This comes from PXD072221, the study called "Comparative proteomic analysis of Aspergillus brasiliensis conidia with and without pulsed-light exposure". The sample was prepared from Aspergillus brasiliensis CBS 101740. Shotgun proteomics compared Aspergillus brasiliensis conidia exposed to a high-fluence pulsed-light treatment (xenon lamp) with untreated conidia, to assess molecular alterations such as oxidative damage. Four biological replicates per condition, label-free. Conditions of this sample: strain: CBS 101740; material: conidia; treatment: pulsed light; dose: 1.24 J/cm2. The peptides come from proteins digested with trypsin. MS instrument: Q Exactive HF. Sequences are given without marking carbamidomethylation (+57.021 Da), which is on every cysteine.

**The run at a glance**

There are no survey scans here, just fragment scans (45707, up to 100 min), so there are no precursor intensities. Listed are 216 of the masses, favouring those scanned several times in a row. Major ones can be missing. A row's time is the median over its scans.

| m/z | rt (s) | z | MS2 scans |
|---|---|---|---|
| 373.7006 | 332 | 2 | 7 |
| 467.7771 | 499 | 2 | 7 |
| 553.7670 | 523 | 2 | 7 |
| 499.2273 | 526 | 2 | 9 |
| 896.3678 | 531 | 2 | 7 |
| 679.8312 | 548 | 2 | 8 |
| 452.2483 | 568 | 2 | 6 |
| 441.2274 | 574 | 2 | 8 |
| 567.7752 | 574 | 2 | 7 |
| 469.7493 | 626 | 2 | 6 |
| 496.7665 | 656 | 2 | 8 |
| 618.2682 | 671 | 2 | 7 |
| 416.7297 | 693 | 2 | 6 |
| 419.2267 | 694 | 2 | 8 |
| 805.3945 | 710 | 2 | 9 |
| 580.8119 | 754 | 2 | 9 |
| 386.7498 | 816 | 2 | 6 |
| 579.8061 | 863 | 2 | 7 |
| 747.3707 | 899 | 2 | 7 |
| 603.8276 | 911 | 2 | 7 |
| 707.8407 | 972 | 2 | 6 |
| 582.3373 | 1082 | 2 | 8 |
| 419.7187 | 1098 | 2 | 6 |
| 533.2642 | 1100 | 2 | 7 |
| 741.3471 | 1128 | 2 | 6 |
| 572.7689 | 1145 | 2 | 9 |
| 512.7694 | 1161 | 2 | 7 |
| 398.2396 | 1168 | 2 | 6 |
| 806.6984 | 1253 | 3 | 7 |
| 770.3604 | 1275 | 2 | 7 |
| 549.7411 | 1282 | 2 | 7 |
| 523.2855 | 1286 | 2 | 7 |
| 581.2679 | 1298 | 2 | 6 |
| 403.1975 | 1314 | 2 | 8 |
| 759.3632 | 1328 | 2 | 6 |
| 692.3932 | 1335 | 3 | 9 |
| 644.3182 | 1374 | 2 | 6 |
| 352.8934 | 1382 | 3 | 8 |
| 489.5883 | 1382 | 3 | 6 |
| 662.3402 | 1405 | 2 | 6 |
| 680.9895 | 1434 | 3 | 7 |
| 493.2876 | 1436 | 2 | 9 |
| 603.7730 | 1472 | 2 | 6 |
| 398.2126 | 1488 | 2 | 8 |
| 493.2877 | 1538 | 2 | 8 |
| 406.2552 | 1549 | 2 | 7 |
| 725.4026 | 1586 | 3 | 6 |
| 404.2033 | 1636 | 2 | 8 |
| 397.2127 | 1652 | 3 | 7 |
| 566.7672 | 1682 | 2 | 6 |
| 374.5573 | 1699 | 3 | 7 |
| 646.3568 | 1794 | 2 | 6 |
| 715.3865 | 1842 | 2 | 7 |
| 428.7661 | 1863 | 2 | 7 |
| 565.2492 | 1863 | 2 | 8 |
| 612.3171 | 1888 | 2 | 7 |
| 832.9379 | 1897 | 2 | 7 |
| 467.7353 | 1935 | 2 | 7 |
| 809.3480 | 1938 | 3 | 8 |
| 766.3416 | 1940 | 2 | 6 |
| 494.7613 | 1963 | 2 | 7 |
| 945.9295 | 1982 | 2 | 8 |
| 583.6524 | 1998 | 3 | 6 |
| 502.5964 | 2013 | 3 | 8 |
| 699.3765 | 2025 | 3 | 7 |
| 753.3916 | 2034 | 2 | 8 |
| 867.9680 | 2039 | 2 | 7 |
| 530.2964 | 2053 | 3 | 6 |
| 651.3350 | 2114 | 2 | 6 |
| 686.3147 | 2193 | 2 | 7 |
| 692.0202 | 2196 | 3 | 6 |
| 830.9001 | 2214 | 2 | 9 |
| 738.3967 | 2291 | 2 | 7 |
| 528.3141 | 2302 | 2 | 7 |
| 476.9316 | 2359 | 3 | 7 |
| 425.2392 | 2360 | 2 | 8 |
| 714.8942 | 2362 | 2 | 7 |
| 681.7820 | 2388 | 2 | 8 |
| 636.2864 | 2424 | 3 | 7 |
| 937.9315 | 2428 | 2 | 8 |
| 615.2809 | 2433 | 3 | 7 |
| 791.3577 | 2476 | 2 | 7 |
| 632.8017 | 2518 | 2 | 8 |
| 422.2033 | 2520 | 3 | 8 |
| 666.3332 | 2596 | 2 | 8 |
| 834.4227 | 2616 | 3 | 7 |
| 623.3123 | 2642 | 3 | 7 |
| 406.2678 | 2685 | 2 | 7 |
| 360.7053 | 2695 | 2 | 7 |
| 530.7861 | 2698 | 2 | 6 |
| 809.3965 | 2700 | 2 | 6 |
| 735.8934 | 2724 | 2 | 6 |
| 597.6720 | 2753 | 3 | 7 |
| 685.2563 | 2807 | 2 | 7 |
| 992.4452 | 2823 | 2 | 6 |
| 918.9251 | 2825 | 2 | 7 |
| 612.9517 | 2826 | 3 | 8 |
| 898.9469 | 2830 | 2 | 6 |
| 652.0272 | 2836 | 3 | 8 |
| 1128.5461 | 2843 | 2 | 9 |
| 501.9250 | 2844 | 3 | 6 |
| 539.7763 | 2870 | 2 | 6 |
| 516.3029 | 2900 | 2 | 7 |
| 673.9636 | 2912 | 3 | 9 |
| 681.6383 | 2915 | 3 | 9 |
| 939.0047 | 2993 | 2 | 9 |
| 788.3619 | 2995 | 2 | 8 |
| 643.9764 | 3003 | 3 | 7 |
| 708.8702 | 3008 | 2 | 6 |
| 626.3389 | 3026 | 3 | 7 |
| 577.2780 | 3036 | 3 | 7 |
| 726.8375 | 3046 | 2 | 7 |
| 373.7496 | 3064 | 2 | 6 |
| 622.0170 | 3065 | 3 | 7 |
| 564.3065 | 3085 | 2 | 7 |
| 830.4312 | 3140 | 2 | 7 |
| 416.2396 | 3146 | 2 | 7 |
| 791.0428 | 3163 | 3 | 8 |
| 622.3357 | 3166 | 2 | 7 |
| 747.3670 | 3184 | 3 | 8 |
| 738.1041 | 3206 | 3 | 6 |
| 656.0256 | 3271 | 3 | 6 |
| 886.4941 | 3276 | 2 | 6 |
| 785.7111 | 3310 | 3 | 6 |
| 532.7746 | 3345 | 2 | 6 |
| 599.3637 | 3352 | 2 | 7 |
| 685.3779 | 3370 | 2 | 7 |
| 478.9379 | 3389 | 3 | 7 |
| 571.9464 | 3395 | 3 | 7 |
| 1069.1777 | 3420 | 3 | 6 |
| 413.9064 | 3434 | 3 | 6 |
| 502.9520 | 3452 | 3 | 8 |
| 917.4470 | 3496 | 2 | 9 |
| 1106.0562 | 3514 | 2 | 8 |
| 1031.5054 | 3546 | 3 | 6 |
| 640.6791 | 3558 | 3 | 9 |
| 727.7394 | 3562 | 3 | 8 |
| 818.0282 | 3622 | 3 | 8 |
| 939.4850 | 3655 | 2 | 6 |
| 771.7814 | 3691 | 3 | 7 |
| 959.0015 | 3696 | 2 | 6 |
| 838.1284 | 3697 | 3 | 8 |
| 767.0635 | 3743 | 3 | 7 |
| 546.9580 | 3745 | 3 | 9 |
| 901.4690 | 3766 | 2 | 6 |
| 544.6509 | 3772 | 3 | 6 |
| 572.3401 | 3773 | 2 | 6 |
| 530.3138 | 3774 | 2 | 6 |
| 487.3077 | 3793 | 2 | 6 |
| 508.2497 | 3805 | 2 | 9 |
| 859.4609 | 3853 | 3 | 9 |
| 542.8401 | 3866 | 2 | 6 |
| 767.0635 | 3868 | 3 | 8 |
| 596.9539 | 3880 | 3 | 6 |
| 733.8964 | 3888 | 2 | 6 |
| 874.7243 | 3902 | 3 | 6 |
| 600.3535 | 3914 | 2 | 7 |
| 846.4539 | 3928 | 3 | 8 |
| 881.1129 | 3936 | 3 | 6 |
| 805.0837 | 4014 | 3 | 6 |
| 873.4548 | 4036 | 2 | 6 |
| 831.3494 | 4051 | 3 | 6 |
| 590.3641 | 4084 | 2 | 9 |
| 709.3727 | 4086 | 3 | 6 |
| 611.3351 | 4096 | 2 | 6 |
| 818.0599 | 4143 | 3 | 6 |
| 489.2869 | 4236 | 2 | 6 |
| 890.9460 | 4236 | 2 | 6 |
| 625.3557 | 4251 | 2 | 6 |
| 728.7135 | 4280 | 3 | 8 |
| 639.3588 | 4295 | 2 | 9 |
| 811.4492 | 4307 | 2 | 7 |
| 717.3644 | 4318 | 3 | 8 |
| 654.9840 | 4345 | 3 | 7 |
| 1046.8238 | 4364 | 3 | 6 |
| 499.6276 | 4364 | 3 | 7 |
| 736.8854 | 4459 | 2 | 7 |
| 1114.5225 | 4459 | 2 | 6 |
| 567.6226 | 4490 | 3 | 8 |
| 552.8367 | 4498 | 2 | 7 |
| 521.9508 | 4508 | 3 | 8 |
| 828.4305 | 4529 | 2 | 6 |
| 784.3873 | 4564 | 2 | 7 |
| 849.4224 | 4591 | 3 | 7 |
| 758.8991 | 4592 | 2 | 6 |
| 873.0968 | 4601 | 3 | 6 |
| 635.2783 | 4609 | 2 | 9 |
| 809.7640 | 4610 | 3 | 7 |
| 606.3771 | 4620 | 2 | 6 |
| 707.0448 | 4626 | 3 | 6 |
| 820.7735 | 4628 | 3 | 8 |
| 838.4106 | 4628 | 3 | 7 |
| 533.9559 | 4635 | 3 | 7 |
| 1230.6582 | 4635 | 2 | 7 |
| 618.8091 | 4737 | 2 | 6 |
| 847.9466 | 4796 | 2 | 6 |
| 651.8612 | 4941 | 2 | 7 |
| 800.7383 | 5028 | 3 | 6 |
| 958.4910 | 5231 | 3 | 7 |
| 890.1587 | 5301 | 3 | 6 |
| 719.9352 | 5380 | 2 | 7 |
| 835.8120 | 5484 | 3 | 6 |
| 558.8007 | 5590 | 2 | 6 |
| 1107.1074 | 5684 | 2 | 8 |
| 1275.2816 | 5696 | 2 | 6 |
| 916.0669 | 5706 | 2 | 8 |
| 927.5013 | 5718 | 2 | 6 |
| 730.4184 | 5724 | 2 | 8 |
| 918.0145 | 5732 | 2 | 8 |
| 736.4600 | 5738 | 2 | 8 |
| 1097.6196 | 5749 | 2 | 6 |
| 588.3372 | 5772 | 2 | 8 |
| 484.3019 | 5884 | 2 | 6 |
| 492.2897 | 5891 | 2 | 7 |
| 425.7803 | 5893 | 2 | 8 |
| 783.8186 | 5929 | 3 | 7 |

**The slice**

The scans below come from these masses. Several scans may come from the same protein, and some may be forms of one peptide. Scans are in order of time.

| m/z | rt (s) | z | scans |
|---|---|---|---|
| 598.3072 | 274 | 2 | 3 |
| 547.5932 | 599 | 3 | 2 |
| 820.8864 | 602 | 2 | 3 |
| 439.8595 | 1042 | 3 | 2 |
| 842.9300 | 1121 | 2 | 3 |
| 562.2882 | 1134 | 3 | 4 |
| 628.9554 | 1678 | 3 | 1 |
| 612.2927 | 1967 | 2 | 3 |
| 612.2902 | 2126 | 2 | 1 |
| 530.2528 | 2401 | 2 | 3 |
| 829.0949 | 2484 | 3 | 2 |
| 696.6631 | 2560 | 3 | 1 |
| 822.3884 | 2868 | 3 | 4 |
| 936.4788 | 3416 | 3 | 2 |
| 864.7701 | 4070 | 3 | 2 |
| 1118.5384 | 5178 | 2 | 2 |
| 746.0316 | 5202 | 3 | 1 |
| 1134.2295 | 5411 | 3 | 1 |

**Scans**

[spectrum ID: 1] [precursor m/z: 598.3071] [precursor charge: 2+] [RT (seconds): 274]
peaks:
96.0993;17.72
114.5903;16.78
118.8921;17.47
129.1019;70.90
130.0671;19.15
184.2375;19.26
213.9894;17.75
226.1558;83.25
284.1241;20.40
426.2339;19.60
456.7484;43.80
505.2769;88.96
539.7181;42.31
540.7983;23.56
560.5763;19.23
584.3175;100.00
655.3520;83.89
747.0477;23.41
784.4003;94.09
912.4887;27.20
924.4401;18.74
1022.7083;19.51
Candidate: DAPKEAPSQPR (0.99)
Protein: Hyaluronan/mRNA-binding protein domain-containing protein (ASPBRDRAFT_51804, A0A1L9UWQ5)
Interpreted peaks:
584.32	y5
655.35	y6
784.40	y7
912.49	y8
456.75	y8^2+
505.28	y9^2+
540.80	y10^2+
284.12	b3
924.44	b9
226.16	internal PK
426.23	internal APKE

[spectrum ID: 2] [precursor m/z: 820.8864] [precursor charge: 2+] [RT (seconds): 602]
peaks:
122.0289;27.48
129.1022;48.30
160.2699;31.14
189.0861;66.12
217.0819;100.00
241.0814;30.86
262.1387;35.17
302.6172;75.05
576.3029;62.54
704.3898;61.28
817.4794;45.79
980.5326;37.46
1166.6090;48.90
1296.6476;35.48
Candidate: SEEEDAYIKGKEDK (0.99)
Protein: Hyaluronan/mRNA-binding protein domain-containing protein (ASPBRDRAFT_51804, A0A1L9UWQ5)
Interpreted peaks:
262.14	y2
576.30	y5
704.39	y6
817.48	y7
980.53	y8
1166.61	y10
217.08	b2
129.10	y1-H2O
189.09	a2

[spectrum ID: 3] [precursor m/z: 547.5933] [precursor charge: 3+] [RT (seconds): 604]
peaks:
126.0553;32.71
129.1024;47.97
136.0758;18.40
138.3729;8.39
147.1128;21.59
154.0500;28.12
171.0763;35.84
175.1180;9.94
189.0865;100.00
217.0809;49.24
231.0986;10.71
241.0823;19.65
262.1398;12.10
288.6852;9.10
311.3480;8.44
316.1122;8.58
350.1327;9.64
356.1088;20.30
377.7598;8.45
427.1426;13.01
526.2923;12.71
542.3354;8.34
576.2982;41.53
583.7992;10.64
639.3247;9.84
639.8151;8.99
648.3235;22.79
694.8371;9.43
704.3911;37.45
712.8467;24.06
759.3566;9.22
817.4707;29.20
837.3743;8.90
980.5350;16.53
The same neutral mass as scan 2, at another charge and at about the same time. The peaks in common include scan 2's b2, y2, y5, y6, y7 and y8.
Candidate: SEEEDAYIKGKEDK (0.99)
Protein: Hyaluronan/mRNA-binding protein domain-containing protein (ASPBRDRAFT_51804, A0A1L9UWQ5)
Interpreted peaks:
147.11	y1
262.14	y2
576.30	y5
704.39	y6
817.47	y7
980.54	y8
526.29	y9^2+
583.80	y10^2+
648.32	y11^2+
712.85	y12^2+
217.08	b2
129.10	y1-H2O
639.32	y11-H2O^2+
639.82	y11-NH3^2+
189.09	a2
316.11	internal EDA
350.13	internal DAY
136.08	imm Y

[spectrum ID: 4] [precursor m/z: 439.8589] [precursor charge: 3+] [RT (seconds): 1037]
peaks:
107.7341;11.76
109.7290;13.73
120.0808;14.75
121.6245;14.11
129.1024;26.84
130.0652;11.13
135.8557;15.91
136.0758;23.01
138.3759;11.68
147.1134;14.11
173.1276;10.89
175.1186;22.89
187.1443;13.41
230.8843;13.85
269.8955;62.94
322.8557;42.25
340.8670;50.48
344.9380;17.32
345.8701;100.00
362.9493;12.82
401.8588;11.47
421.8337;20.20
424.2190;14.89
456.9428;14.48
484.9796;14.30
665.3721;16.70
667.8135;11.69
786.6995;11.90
Candidate: unidentified

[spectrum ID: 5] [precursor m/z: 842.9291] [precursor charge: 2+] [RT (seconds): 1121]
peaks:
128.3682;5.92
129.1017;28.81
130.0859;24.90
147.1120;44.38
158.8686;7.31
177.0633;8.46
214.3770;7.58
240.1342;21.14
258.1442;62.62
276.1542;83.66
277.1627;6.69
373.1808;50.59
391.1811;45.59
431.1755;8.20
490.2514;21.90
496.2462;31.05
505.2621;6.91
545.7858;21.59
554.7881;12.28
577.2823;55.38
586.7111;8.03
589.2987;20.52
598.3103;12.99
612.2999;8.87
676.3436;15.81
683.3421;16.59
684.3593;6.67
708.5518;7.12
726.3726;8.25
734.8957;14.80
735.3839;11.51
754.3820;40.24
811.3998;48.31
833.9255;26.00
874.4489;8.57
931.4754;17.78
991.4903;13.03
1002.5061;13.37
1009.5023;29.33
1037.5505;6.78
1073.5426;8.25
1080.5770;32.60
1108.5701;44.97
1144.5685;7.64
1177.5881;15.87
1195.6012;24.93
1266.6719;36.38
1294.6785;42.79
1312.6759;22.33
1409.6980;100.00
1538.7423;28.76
Candidate: SERPAAAAGPTVSVDEK (0.99)
Protein: Hyaluronan/mRNA-binding protein domain-containing protein (ASPBRDRAFT_51804, A0A1L9UWQ5)
Interpreted peaks:
147.11	y1
276.15	y2
391.18	y3
490.25	y4
577.28	y5
676.34	y6
874.45	y8
931.48	y9
1002.51	y10
1073.54	y11
1144.57	y12
1312.68	y14
734.90	y15^2+
373.18	b3
612.30	b6
683.34	b7
754.38	b8
811.40	b9
1009.50	b11
505.26	b11^2+
1108.57	b12
554.79	b12^2+
1195.60	b13
598.31	b13^2+
1294.68	b14
1409.70	b15
1538.74	b16
129.10	y1-H2O
130.09	y1-NH3
258.14	y2-H2O
726.37	y15-NH3^2+
991.49	b11-H2O
496.25	b11-H2O^2+
545.79	b12-H2O^2+
1177.59	b13-H2O
589.30	b13-H2O^2+
1080.58	a12
1266.67	a14
833.93	precursor-H2O^2+
240.13	internal PAA
431.18	internal SVDE

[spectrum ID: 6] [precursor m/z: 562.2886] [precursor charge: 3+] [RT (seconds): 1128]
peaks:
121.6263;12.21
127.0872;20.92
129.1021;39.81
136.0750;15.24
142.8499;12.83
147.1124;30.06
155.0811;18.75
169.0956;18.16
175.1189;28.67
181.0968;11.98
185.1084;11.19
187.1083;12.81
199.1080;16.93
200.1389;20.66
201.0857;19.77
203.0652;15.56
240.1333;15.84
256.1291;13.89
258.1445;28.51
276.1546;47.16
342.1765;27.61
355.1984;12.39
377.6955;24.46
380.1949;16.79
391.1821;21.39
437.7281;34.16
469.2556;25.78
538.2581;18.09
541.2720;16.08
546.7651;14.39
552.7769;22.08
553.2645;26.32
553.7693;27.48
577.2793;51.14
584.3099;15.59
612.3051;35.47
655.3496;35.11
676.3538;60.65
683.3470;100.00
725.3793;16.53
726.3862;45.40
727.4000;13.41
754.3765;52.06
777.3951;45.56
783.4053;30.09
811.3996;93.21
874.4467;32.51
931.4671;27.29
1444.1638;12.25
The same neutral mass as scan 5, in a different charge state and at about the same time. The peaks in common include scan 5's b9, y1, y2, y3, y5, y6, y8 and y9.
Candidate: SERPAAAAGPTVSVDEK (0.99)
Protein: Hyaluronan/mRNA-binding protein domain-containing protein (ASPBRDRAFT_51804, A0A1L9UWQ5)
Interpreted peaks:
147.11	y1
276.15	y2
391.18	y3
577.28	y5
676.35	y6
777.40	y7
874.45	y8
437.73	y8^2+
931.47	y9
541.27	b5
612.31	b6
683.35	b7
342.18	b7^2+
754.38	b8
377.70	b8^2+
811.40	b9
129.10	y1-H2O
258.14	y2-H2O
380.19	y7-H2O^2+
726.39	y15-NH3^2+
584.31	a6
655.35	a7
783.41	a9
127.09	internal GP-CO
155.08	internal GP
169.10	internal PA
181.10	internal PT-H2O
187.11	internal VS
199.11	internal PT
240.13	internal PAA
256.13	internal GPT
355.20	internal GPTV

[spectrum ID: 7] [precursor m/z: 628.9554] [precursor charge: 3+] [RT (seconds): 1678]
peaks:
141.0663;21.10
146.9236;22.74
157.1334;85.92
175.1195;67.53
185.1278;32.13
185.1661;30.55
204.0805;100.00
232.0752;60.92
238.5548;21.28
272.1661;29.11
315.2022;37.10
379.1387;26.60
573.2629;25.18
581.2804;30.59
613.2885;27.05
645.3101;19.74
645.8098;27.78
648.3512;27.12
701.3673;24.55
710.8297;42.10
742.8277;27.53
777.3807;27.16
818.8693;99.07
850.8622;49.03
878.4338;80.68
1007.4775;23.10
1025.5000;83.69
Candidate: ALSEMQGVYCGNRPM[+15.9949]R (0.50); else ALSEM[+15.9949]QGVYCGNRPMR (0.40)
Localization is not certain.
Protein: RRM domain-containing protein (ASPBRDRAFT_137633, A0A1L9U4K3)
Interpreted peaks under the best match:
175.12	y1
613.29	y10^2+
742.83	y12^2+
850.86	y14^2+
185.13	b2
581.28	y10-CH4SO^2+
710.83	y12-CH4SO^2+
818.87	y14-CH4SO^2+
157.13	a2

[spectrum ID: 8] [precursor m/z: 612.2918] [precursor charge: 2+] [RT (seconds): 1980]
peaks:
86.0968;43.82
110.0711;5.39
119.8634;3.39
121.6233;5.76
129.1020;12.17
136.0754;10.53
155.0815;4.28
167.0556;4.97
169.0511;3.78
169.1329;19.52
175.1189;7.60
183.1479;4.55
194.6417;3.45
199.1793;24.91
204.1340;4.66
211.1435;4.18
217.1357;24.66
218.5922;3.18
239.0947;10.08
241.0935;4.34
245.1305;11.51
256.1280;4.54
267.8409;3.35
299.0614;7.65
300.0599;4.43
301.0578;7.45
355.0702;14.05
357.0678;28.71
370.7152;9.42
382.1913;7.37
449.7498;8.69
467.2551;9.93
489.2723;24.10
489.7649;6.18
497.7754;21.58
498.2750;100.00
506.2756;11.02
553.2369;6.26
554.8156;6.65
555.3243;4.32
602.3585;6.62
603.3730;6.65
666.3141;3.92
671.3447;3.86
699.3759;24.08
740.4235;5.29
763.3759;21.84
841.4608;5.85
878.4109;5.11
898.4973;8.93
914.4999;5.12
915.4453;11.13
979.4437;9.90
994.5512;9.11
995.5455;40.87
Candidate: IMTDPISGM[+15.9949]SR (0.99)
Protein: RRM domain-containing protein (ASPBRDRAFT_137633, A0A1L9U4K3)
Interpreted peaks:
175.12	y1
553.24	y5
666.31	y6
763.38	y7
382.19	y7^2+
878.41	y8
979.44	y9
245.13	b2
671.34	b6
699.38	y7-CH4SO
915.45	y9-CH4SO
217.14	a2
86.10	imm L/I

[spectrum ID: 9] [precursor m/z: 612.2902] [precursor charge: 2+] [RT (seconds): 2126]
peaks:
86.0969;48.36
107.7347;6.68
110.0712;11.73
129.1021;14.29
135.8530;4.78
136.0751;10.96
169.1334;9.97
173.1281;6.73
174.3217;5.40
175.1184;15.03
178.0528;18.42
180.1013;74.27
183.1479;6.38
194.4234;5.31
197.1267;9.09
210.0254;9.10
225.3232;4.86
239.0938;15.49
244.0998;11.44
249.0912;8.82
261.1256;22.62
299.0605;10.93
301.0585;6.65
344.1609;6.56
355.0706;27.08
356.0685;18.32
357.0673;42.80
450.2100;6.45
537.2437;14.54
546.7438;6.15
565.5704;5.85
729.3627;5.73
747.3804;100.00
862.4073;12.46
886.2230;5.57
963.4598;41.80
Candidate: IM[+15.9949]TDPISGMSR (0.99)
Protein: RRM domain-containing protein (ASPBRDRAFT_137633, A0A1L9U4K3)
Interpreted peaks:
175.12	y1
450.21	y4
537.24	y5
747.38	y7
862.41	y8
963.46	y9
261.13	b2
729.36	y7-H2O
546.74	y10-H2O^2+
197.13	b2-CH4SO
344.16	b3-H2O
249.09	internal M[+15.9949]T
86.10	imm L/I

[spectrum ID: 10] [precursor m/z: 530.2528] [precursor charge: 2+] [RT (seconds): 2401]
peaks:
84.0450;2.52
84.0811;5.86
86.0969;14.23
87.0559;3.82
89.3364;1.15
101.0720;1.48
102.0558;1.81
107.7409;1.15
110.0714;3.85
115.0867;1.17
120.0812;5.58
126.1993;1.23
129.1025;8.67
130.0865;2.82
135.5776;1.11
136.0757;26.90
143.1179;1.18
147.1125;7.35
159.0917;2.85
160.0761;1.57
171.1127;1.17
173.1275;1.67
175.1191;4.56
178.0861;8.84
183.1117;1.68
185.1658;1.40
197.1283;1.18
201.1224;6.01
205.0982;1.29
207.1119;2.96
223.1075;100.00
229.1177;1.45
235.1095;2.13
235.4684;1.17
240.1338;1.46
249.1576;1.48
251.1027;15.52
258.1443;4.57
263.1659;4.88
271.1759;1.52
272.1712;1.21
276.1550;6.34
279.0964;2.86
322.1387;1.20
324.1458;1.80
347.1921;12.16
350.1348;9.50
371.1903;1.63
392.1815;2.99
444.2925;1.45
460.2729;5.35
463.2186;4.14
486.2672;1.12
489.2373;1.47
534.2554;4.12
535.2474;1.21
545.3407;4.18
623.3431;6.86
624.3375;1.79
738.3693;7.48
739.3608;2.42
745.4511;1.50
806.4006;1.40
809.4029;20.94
Candidate: SYADYLAEK (0.99)
Protein: Hyaluronan/mRNA-binding protein domain-containing protein (ASPBRDRAFT_51804, A0A1L9UWQ5)
Interpreted peaks:
147.11	y1
276.16	y2
347.19	y3
460.27	y4
623.34	y5
738.37	y6
809.40	y7
251.10	b2
322.14	b3
129.10	y1-H2O
130.09	y1-NH3
258.14	y2-H2O
223.11	a2
207.11	internal YA-CO
235.11	internal YA
279.10	internal DY
350.13	internal YAD
392.18	internal DYL
463.22	internal ADYL
84.05	imm E-H2O
84.08	imm K-NH3
86.10	imm L/I
102.06	imm E
136.08	imm Y
Likely also present: AAKDVQVETVTGVLR (3+), giving y1 175.12, b3 271.18, y4 444.29, y5 545.34, y7 745.45

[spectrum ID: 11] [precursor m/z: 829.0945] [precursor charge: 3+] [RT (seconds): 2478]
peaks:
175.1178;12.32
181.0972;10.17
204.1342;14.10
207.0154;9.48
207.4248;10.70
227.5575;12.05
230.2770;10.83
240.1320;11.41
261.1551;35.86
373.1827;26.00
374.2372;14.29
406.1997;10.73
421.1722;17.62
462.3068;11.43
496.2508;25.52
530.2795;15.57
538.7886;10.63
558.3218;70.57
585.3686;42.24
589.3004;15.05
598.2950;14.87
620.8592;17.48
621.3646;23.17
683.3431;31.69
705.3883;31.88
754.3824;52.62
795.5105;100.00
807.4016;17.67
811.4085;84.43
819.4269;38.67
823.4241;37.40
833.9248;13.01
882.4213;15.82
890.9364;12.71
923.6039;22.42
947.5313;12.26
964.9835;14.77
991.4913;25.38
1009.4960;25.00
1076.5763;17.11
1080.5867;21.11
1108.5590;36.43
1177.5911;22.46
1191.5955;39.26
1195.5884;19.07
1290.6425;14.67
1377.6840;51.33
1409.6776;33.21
Compared with scan 6, this peptide measures about 800.42 Da heavier. Recurring here: scan 6's b7, b8 and b9. Shifted by that mass: scan 6's y1 to 947.53 (y9 here), y2 to 1076.58 (y10 here), y3 to 1191.60 (y11 here), y5 to 1377.68 (y13 here).
Candidate: SERPAAAAGPTVSVDEKNFPSLGGK (0.99)
Protein: Hyaluronan/mRNA-binding protein domain-containing protein (ASPBRDRAFT_51804, A0A1L9UWQ5)
Interpreted peaks:
204.13	y2
261.16	y3
374.24	y4
558.32	y6
705.39	y7
819.43	y8
947.53	y9
1076.58	y10
538.79	y10^2+
1191.60	y11
1290.64	y12
1377.68	y13
373.18	b3
683.34	b7
754.38	b8
811.41	b9
406.20	b9^2+
1009.50	b11
1108.56	b12
1195.59	b13
598.30	b13^2+
1409.68	b15
833.92	b17^2+
890.94	b18^2+
530.28	y10-NH3^2+
991.49	b11-H2O
496.25	b11-H2O^2+
1177.59	b13-H2O
589.30	b13-H2O^2+
882.42	b18-NH3^2+
823.42	precursor-NH3^3+
240.13	internal PAA

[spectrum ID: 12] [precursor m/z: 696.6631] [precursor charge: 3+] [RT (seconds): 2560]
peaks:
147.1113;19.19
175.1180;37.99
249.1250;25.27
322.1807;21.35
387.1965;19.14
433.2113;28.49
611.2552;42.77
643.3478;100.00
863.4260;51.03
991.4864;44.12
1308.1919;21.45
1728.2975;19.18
Candidate: HAAEMAINQMQGYPIGNSR (0.90)
Protein: RRM domain-containing protein (ASPBRDRAFT_137633, A0A1L9U4K3)
Interpreted peaks:
175.12	y1
433.21	y4
643.35	y6
322.18	y6^2+
863.43	y8
991.49	y9
611.26	b6

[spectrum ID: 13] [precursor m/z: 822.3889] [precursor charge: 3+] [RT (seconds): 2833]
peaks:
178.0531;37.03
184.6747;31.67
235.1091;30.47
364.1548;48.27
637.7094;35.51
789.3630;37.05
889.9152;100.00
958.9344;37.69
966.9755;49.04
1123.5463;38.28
Candidate: AYEIAHGGGNGVLEDEIEDYRR selected as M+2 (0.55); else AYEIAHGGGN[+0.9840]GVLEDEIEDYRR selected as M+1 (0.05)
The extra dalton could be deamidation or an isotope peak.
Protein: L-ascorbic acid binding protein (ASPBRDRAFT_76234, A0A1L9UFU1), if the peptide is right
Interpreted peaks under the best match:
889.92	y16^2+
235.11	b2
364.15	b3

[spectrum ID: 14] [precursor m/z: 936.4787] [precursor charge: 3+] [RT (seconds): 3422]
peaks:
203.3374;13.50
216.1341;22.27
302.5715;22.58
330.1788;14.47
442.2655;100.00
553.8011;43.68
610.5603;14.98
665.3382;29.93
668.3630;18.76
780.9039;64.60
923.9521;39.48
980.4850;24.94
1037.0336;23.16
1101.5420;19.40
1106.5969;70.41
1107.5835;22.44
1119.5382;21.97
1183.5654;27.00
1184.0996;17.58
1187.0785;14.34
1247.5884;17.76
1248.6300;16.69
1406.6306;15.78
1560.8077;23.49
Candidate: SKNLYELLGNDPELDPNRAPEPPTK (0.90)
Protein: Hyaluronan/mRNA-binding protein domain-containing protein (ASPBRDRAFT_51804, A0A1L9UWQ5)
Interpreted peaks:
442.27	y4
668.36	y6
1106.60	y10
553.80	y10^2+
1560.81	y14
780.90	y14^2+
923.95	y17^2+
980.49	y18^2+
1037.03	y19^2+
1101.54	y20^2+
216.13	b2
330.18	b3
1183.57	b21^2+
665.34	internal PNRAPE

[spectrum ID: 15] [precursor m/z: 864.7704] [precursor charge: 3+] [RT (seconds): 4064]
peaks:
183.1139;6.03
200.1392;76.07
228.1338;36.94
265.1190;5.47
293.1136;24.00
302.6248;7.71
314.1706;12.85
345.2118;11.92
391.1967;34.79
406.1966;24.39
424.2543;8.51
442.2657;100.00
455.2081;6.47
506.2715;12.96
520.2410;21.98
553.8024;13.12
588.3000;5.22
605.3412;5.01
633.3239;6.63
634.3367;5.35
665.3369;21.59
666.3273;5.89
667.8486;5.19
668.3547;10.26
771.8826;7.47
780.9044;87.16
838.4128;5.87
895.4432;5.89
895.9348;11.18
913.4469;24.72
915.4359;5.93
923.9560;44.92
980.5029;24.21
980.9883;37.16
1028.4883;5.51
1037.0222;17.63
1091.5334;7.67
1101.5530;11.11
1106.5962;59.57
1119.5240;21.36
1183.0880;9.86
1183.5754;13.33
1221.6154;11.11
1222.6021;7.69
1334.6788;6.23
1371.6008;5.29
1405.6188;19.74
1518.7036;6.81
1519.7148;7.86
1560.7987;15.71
Against scan 14, this peptide measures about 215.12 Da lighter. Shared peaks include that scan's y10, y10^2+, y14, y14^2+, y17^2+, y18^2+, y19^2+ and y20^2+.
Candidate: NLYELLGNDPELDPNRAPEPPTK (0.99)
Protein: Hyaluronan/mRNA-binding protein domain-containing protein (ASPBRDRAFT_51804, A0A1L9UWQ5)
Interpreted peaks:
345.21	y3
442.27	y4
668.35	y6
1106.60	y10
553.80	y10^2+
1221.62	y11
667.85	y12^2+
1560.80	y14
780.90	y14^2+
838.41	y15^2+
895.44	y16^2+
923.96	y17^2+
980.50	y18^2+
1037.02	y19^2+
1101.55	y20^2+
1183.09	y21^2+
228.13	b2
391.20	b3
520.24	b4
633.32	b5
424.25	y4-H2O
915.44	y17-NH3^2+
200.14	a2
265.12	internal YE-CO
293.11	internal YE
406.20	internal LYE
665.34	internal PNRAPE

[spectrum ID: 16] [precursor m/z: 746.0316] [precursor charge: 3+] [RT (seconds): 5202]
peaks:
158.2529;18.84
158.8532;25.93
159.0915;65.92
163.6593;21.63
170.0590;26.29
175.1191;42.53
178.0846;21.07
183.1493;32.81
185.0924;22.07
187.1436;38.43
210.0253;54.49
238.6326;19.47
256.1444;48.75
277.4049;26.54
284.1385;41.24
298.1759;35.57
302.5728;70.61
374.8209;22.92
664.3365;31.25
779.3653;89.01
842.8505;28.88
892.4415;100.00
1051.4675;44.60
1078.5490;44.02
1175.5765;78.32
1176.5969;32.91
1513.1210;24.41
Candidate: TTLWMGELEPWIDENFVR (0.90)
Protein: RRM domain-containing protein (ASPBRDRAFT_137633, A0A1L9U4K3)
Interpreted peaks:
175.12	y1
664.34	y5
779.37	y6
892.44	y7
1078.55	y8
1175.58	y9
185.09	b2-H2O
298.18	b3-H2O
256.14	internal PW-CO
284.14	internal PW
159.09	imm W

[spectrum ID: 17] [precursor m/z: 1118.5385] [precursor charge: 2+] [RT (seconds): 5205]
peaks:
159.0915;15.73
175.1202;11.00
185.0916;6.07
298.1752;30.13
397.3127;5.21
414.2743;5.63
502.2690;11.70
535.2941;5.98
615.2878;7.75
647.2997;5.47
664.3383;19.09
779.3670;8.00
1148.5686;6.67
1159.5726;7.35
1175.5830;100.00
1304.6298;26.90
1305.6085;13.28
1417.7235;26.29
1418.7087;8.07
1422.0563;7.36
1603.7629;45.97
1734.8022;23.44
Same neutral mass as scan 16, at another charge and at about the same time. Recurring here: scan 16's y1, y5, y6 and y9.
Candidate: TTLWMGELEPWIDENFVR (0.99)
Protein: RRM domain-containing protein (ASPBRDRAFT_137633, A0A1L9U4K3)
Interpreted peaks:
175.12	y1
535.29	y4
664.34	y5
779.37	y6
1175.58	y9
1304.63	y10
1417.72	y11
1603.76	y13
1734.80	y14
502.27	b4
185.09	b2-H2O
298.18	b3-H2O
615.29	b5-H2O
159.09	imm W

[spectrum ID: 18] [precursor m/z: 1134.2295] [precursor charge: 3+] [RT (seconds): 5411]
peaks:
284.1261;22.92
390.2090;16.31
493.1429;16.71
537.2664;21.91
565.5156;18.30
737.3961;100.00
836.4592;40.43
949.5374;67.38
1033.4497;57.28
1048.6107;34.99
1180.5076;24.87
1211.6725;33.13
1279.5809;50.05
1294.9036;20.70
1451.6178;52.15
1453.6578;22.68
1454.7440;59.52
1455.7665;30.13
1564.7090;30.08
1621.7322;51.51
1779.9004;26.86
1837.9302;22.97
Candidate: DDRGPEYSIFVGDLGPEVNEYVLVSLFQSR (0.90)
Protein: RRM domain-containing protein (ASPBRDRAFT_137633, A0A1L9U4K3)
Interpreted peaks:
390.21	y3
537.27	y4
737.40	y6
836.46	y7
949.54	y8
1048.61	y9
1211.67	y10
1454.74	y12
1779.90	y15
1033.45	b9
1180.51	b10
1279.58	b11
1451.62	b13
1564.71	b14
1621.73	b15

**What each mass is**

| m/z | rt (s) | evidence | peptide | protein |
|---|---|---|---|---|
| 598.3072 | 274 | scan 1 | DAPKEAPSQPR | Hyaluronan/mRNA-binding protein domain-containing protein (A0A1L9UWQ5) |
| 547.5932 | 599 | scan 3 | SEEEDAYIKGKEDK | Hyaluronan/mRNA-binding protein domain-containing protein (A0A1L9UWQ5) |
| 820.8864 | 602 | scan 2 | SEEEDAYIKGKEDK | Hyaluronan/mRNA-binding protein domain-containing protein (A0A1L9UWQ5) |
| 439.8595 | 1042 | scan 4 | not assigned | - |
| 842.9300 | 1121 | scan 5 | SERPAAAAGPTVSVDEK | Hyaluronan/mRNA-binding protein domain-containing protein (A0A1L9UWQ5) |
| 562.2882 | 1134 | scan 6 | SERPAAAAGPTVSVDEK | Hyaluronan/mRNA-binding protein domain-containing protein (A0A1L9UWQ5) |
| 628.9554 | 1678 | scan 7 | ALSEMQGVYCGNRPM[+15.9949]R (site uncertain) | RRM domain-containing protein (A0A1L9U4K3) |
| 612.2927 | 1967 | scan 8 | IMTDPISGM[+15.9949]SR | RRM domain-containing protein (A0A1L9U4K3) |
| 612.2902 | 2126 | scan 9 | IM[+15.9949]TDPISGMSR | RRM domain-containing protein (A0A1L9U4K3) |
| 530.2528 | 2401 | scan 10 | SYADYLAEK | Hyaluronan/mRNA-binding protein domain-containing protein (A0A1L9UWQ5) |
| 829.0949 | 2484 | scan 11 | SERPAAAAGPTVSVDEKNFPSLGGK | Hyaluronan/mRNA-binding protein domain-containing protein (A0A1L9UWQ5) |
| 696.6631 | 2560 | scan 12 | HAAEMAINQMQGYPIGNSR | RRM domain-containing protein (A0A1L9U4K3) |
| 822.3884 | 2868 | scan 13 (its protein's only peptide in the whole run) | AYEIAHGGGNGVLEDEIEDYRR selected as M+2 (uncertain) | L-ascorbic acid binding protein (A0A1L9UFU1), if the peptide is right (rests on one peptide) |
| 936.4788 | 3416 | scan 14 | SKNLYELLGNDPELDPNRAPEPPTK | Hyaluronan/mRNA-binding protein domain-containing protein (A0A1L9UWQ5) |
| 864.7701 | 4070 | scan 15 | NLYELLGNDPELDPNRAPEPPTK | Hyaluronan/mRNA-binding protein domain-containing protein (A0A1L9UWQ5) |
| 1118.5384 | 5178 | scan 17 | TTLWMGELEPWIDENFVR | RRM domain-containing protein (A0A1L9U4K3) |
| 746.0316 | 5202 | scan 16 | TTLWMGELEPWIDENFVR | RRM domain-containing protein (A0A1L9U4K3) |
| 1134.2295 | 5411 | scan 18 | DDRGPEYSIFVGDLGPEVNEYVLVSLFQSR | RRM domain-containing protein (A0A1L9U4K3) |

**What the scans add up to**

- Scans 1, 2, 3, 5, 6, 10, 11, 14 and 15: 7 peptides of Hyaluronan/mRNA-binding protein domain-containing protein (ASPBRDRAFT_51804, A0A1L9UWQ5). These scans cover residues 6-30, 43-53, 170-178, 211-224 and 276-300 of its 300 residues.
- Scans 7, 8, 9, 12, 16, 17 and 18: 5 peptides of RRM domain-containing protein (ASPBRDRAFT_137633, A0A1L9U4K3). These scans cover residues 66-83, 155-184, 193-203, 219-234 and 334-352 of its 403 residues.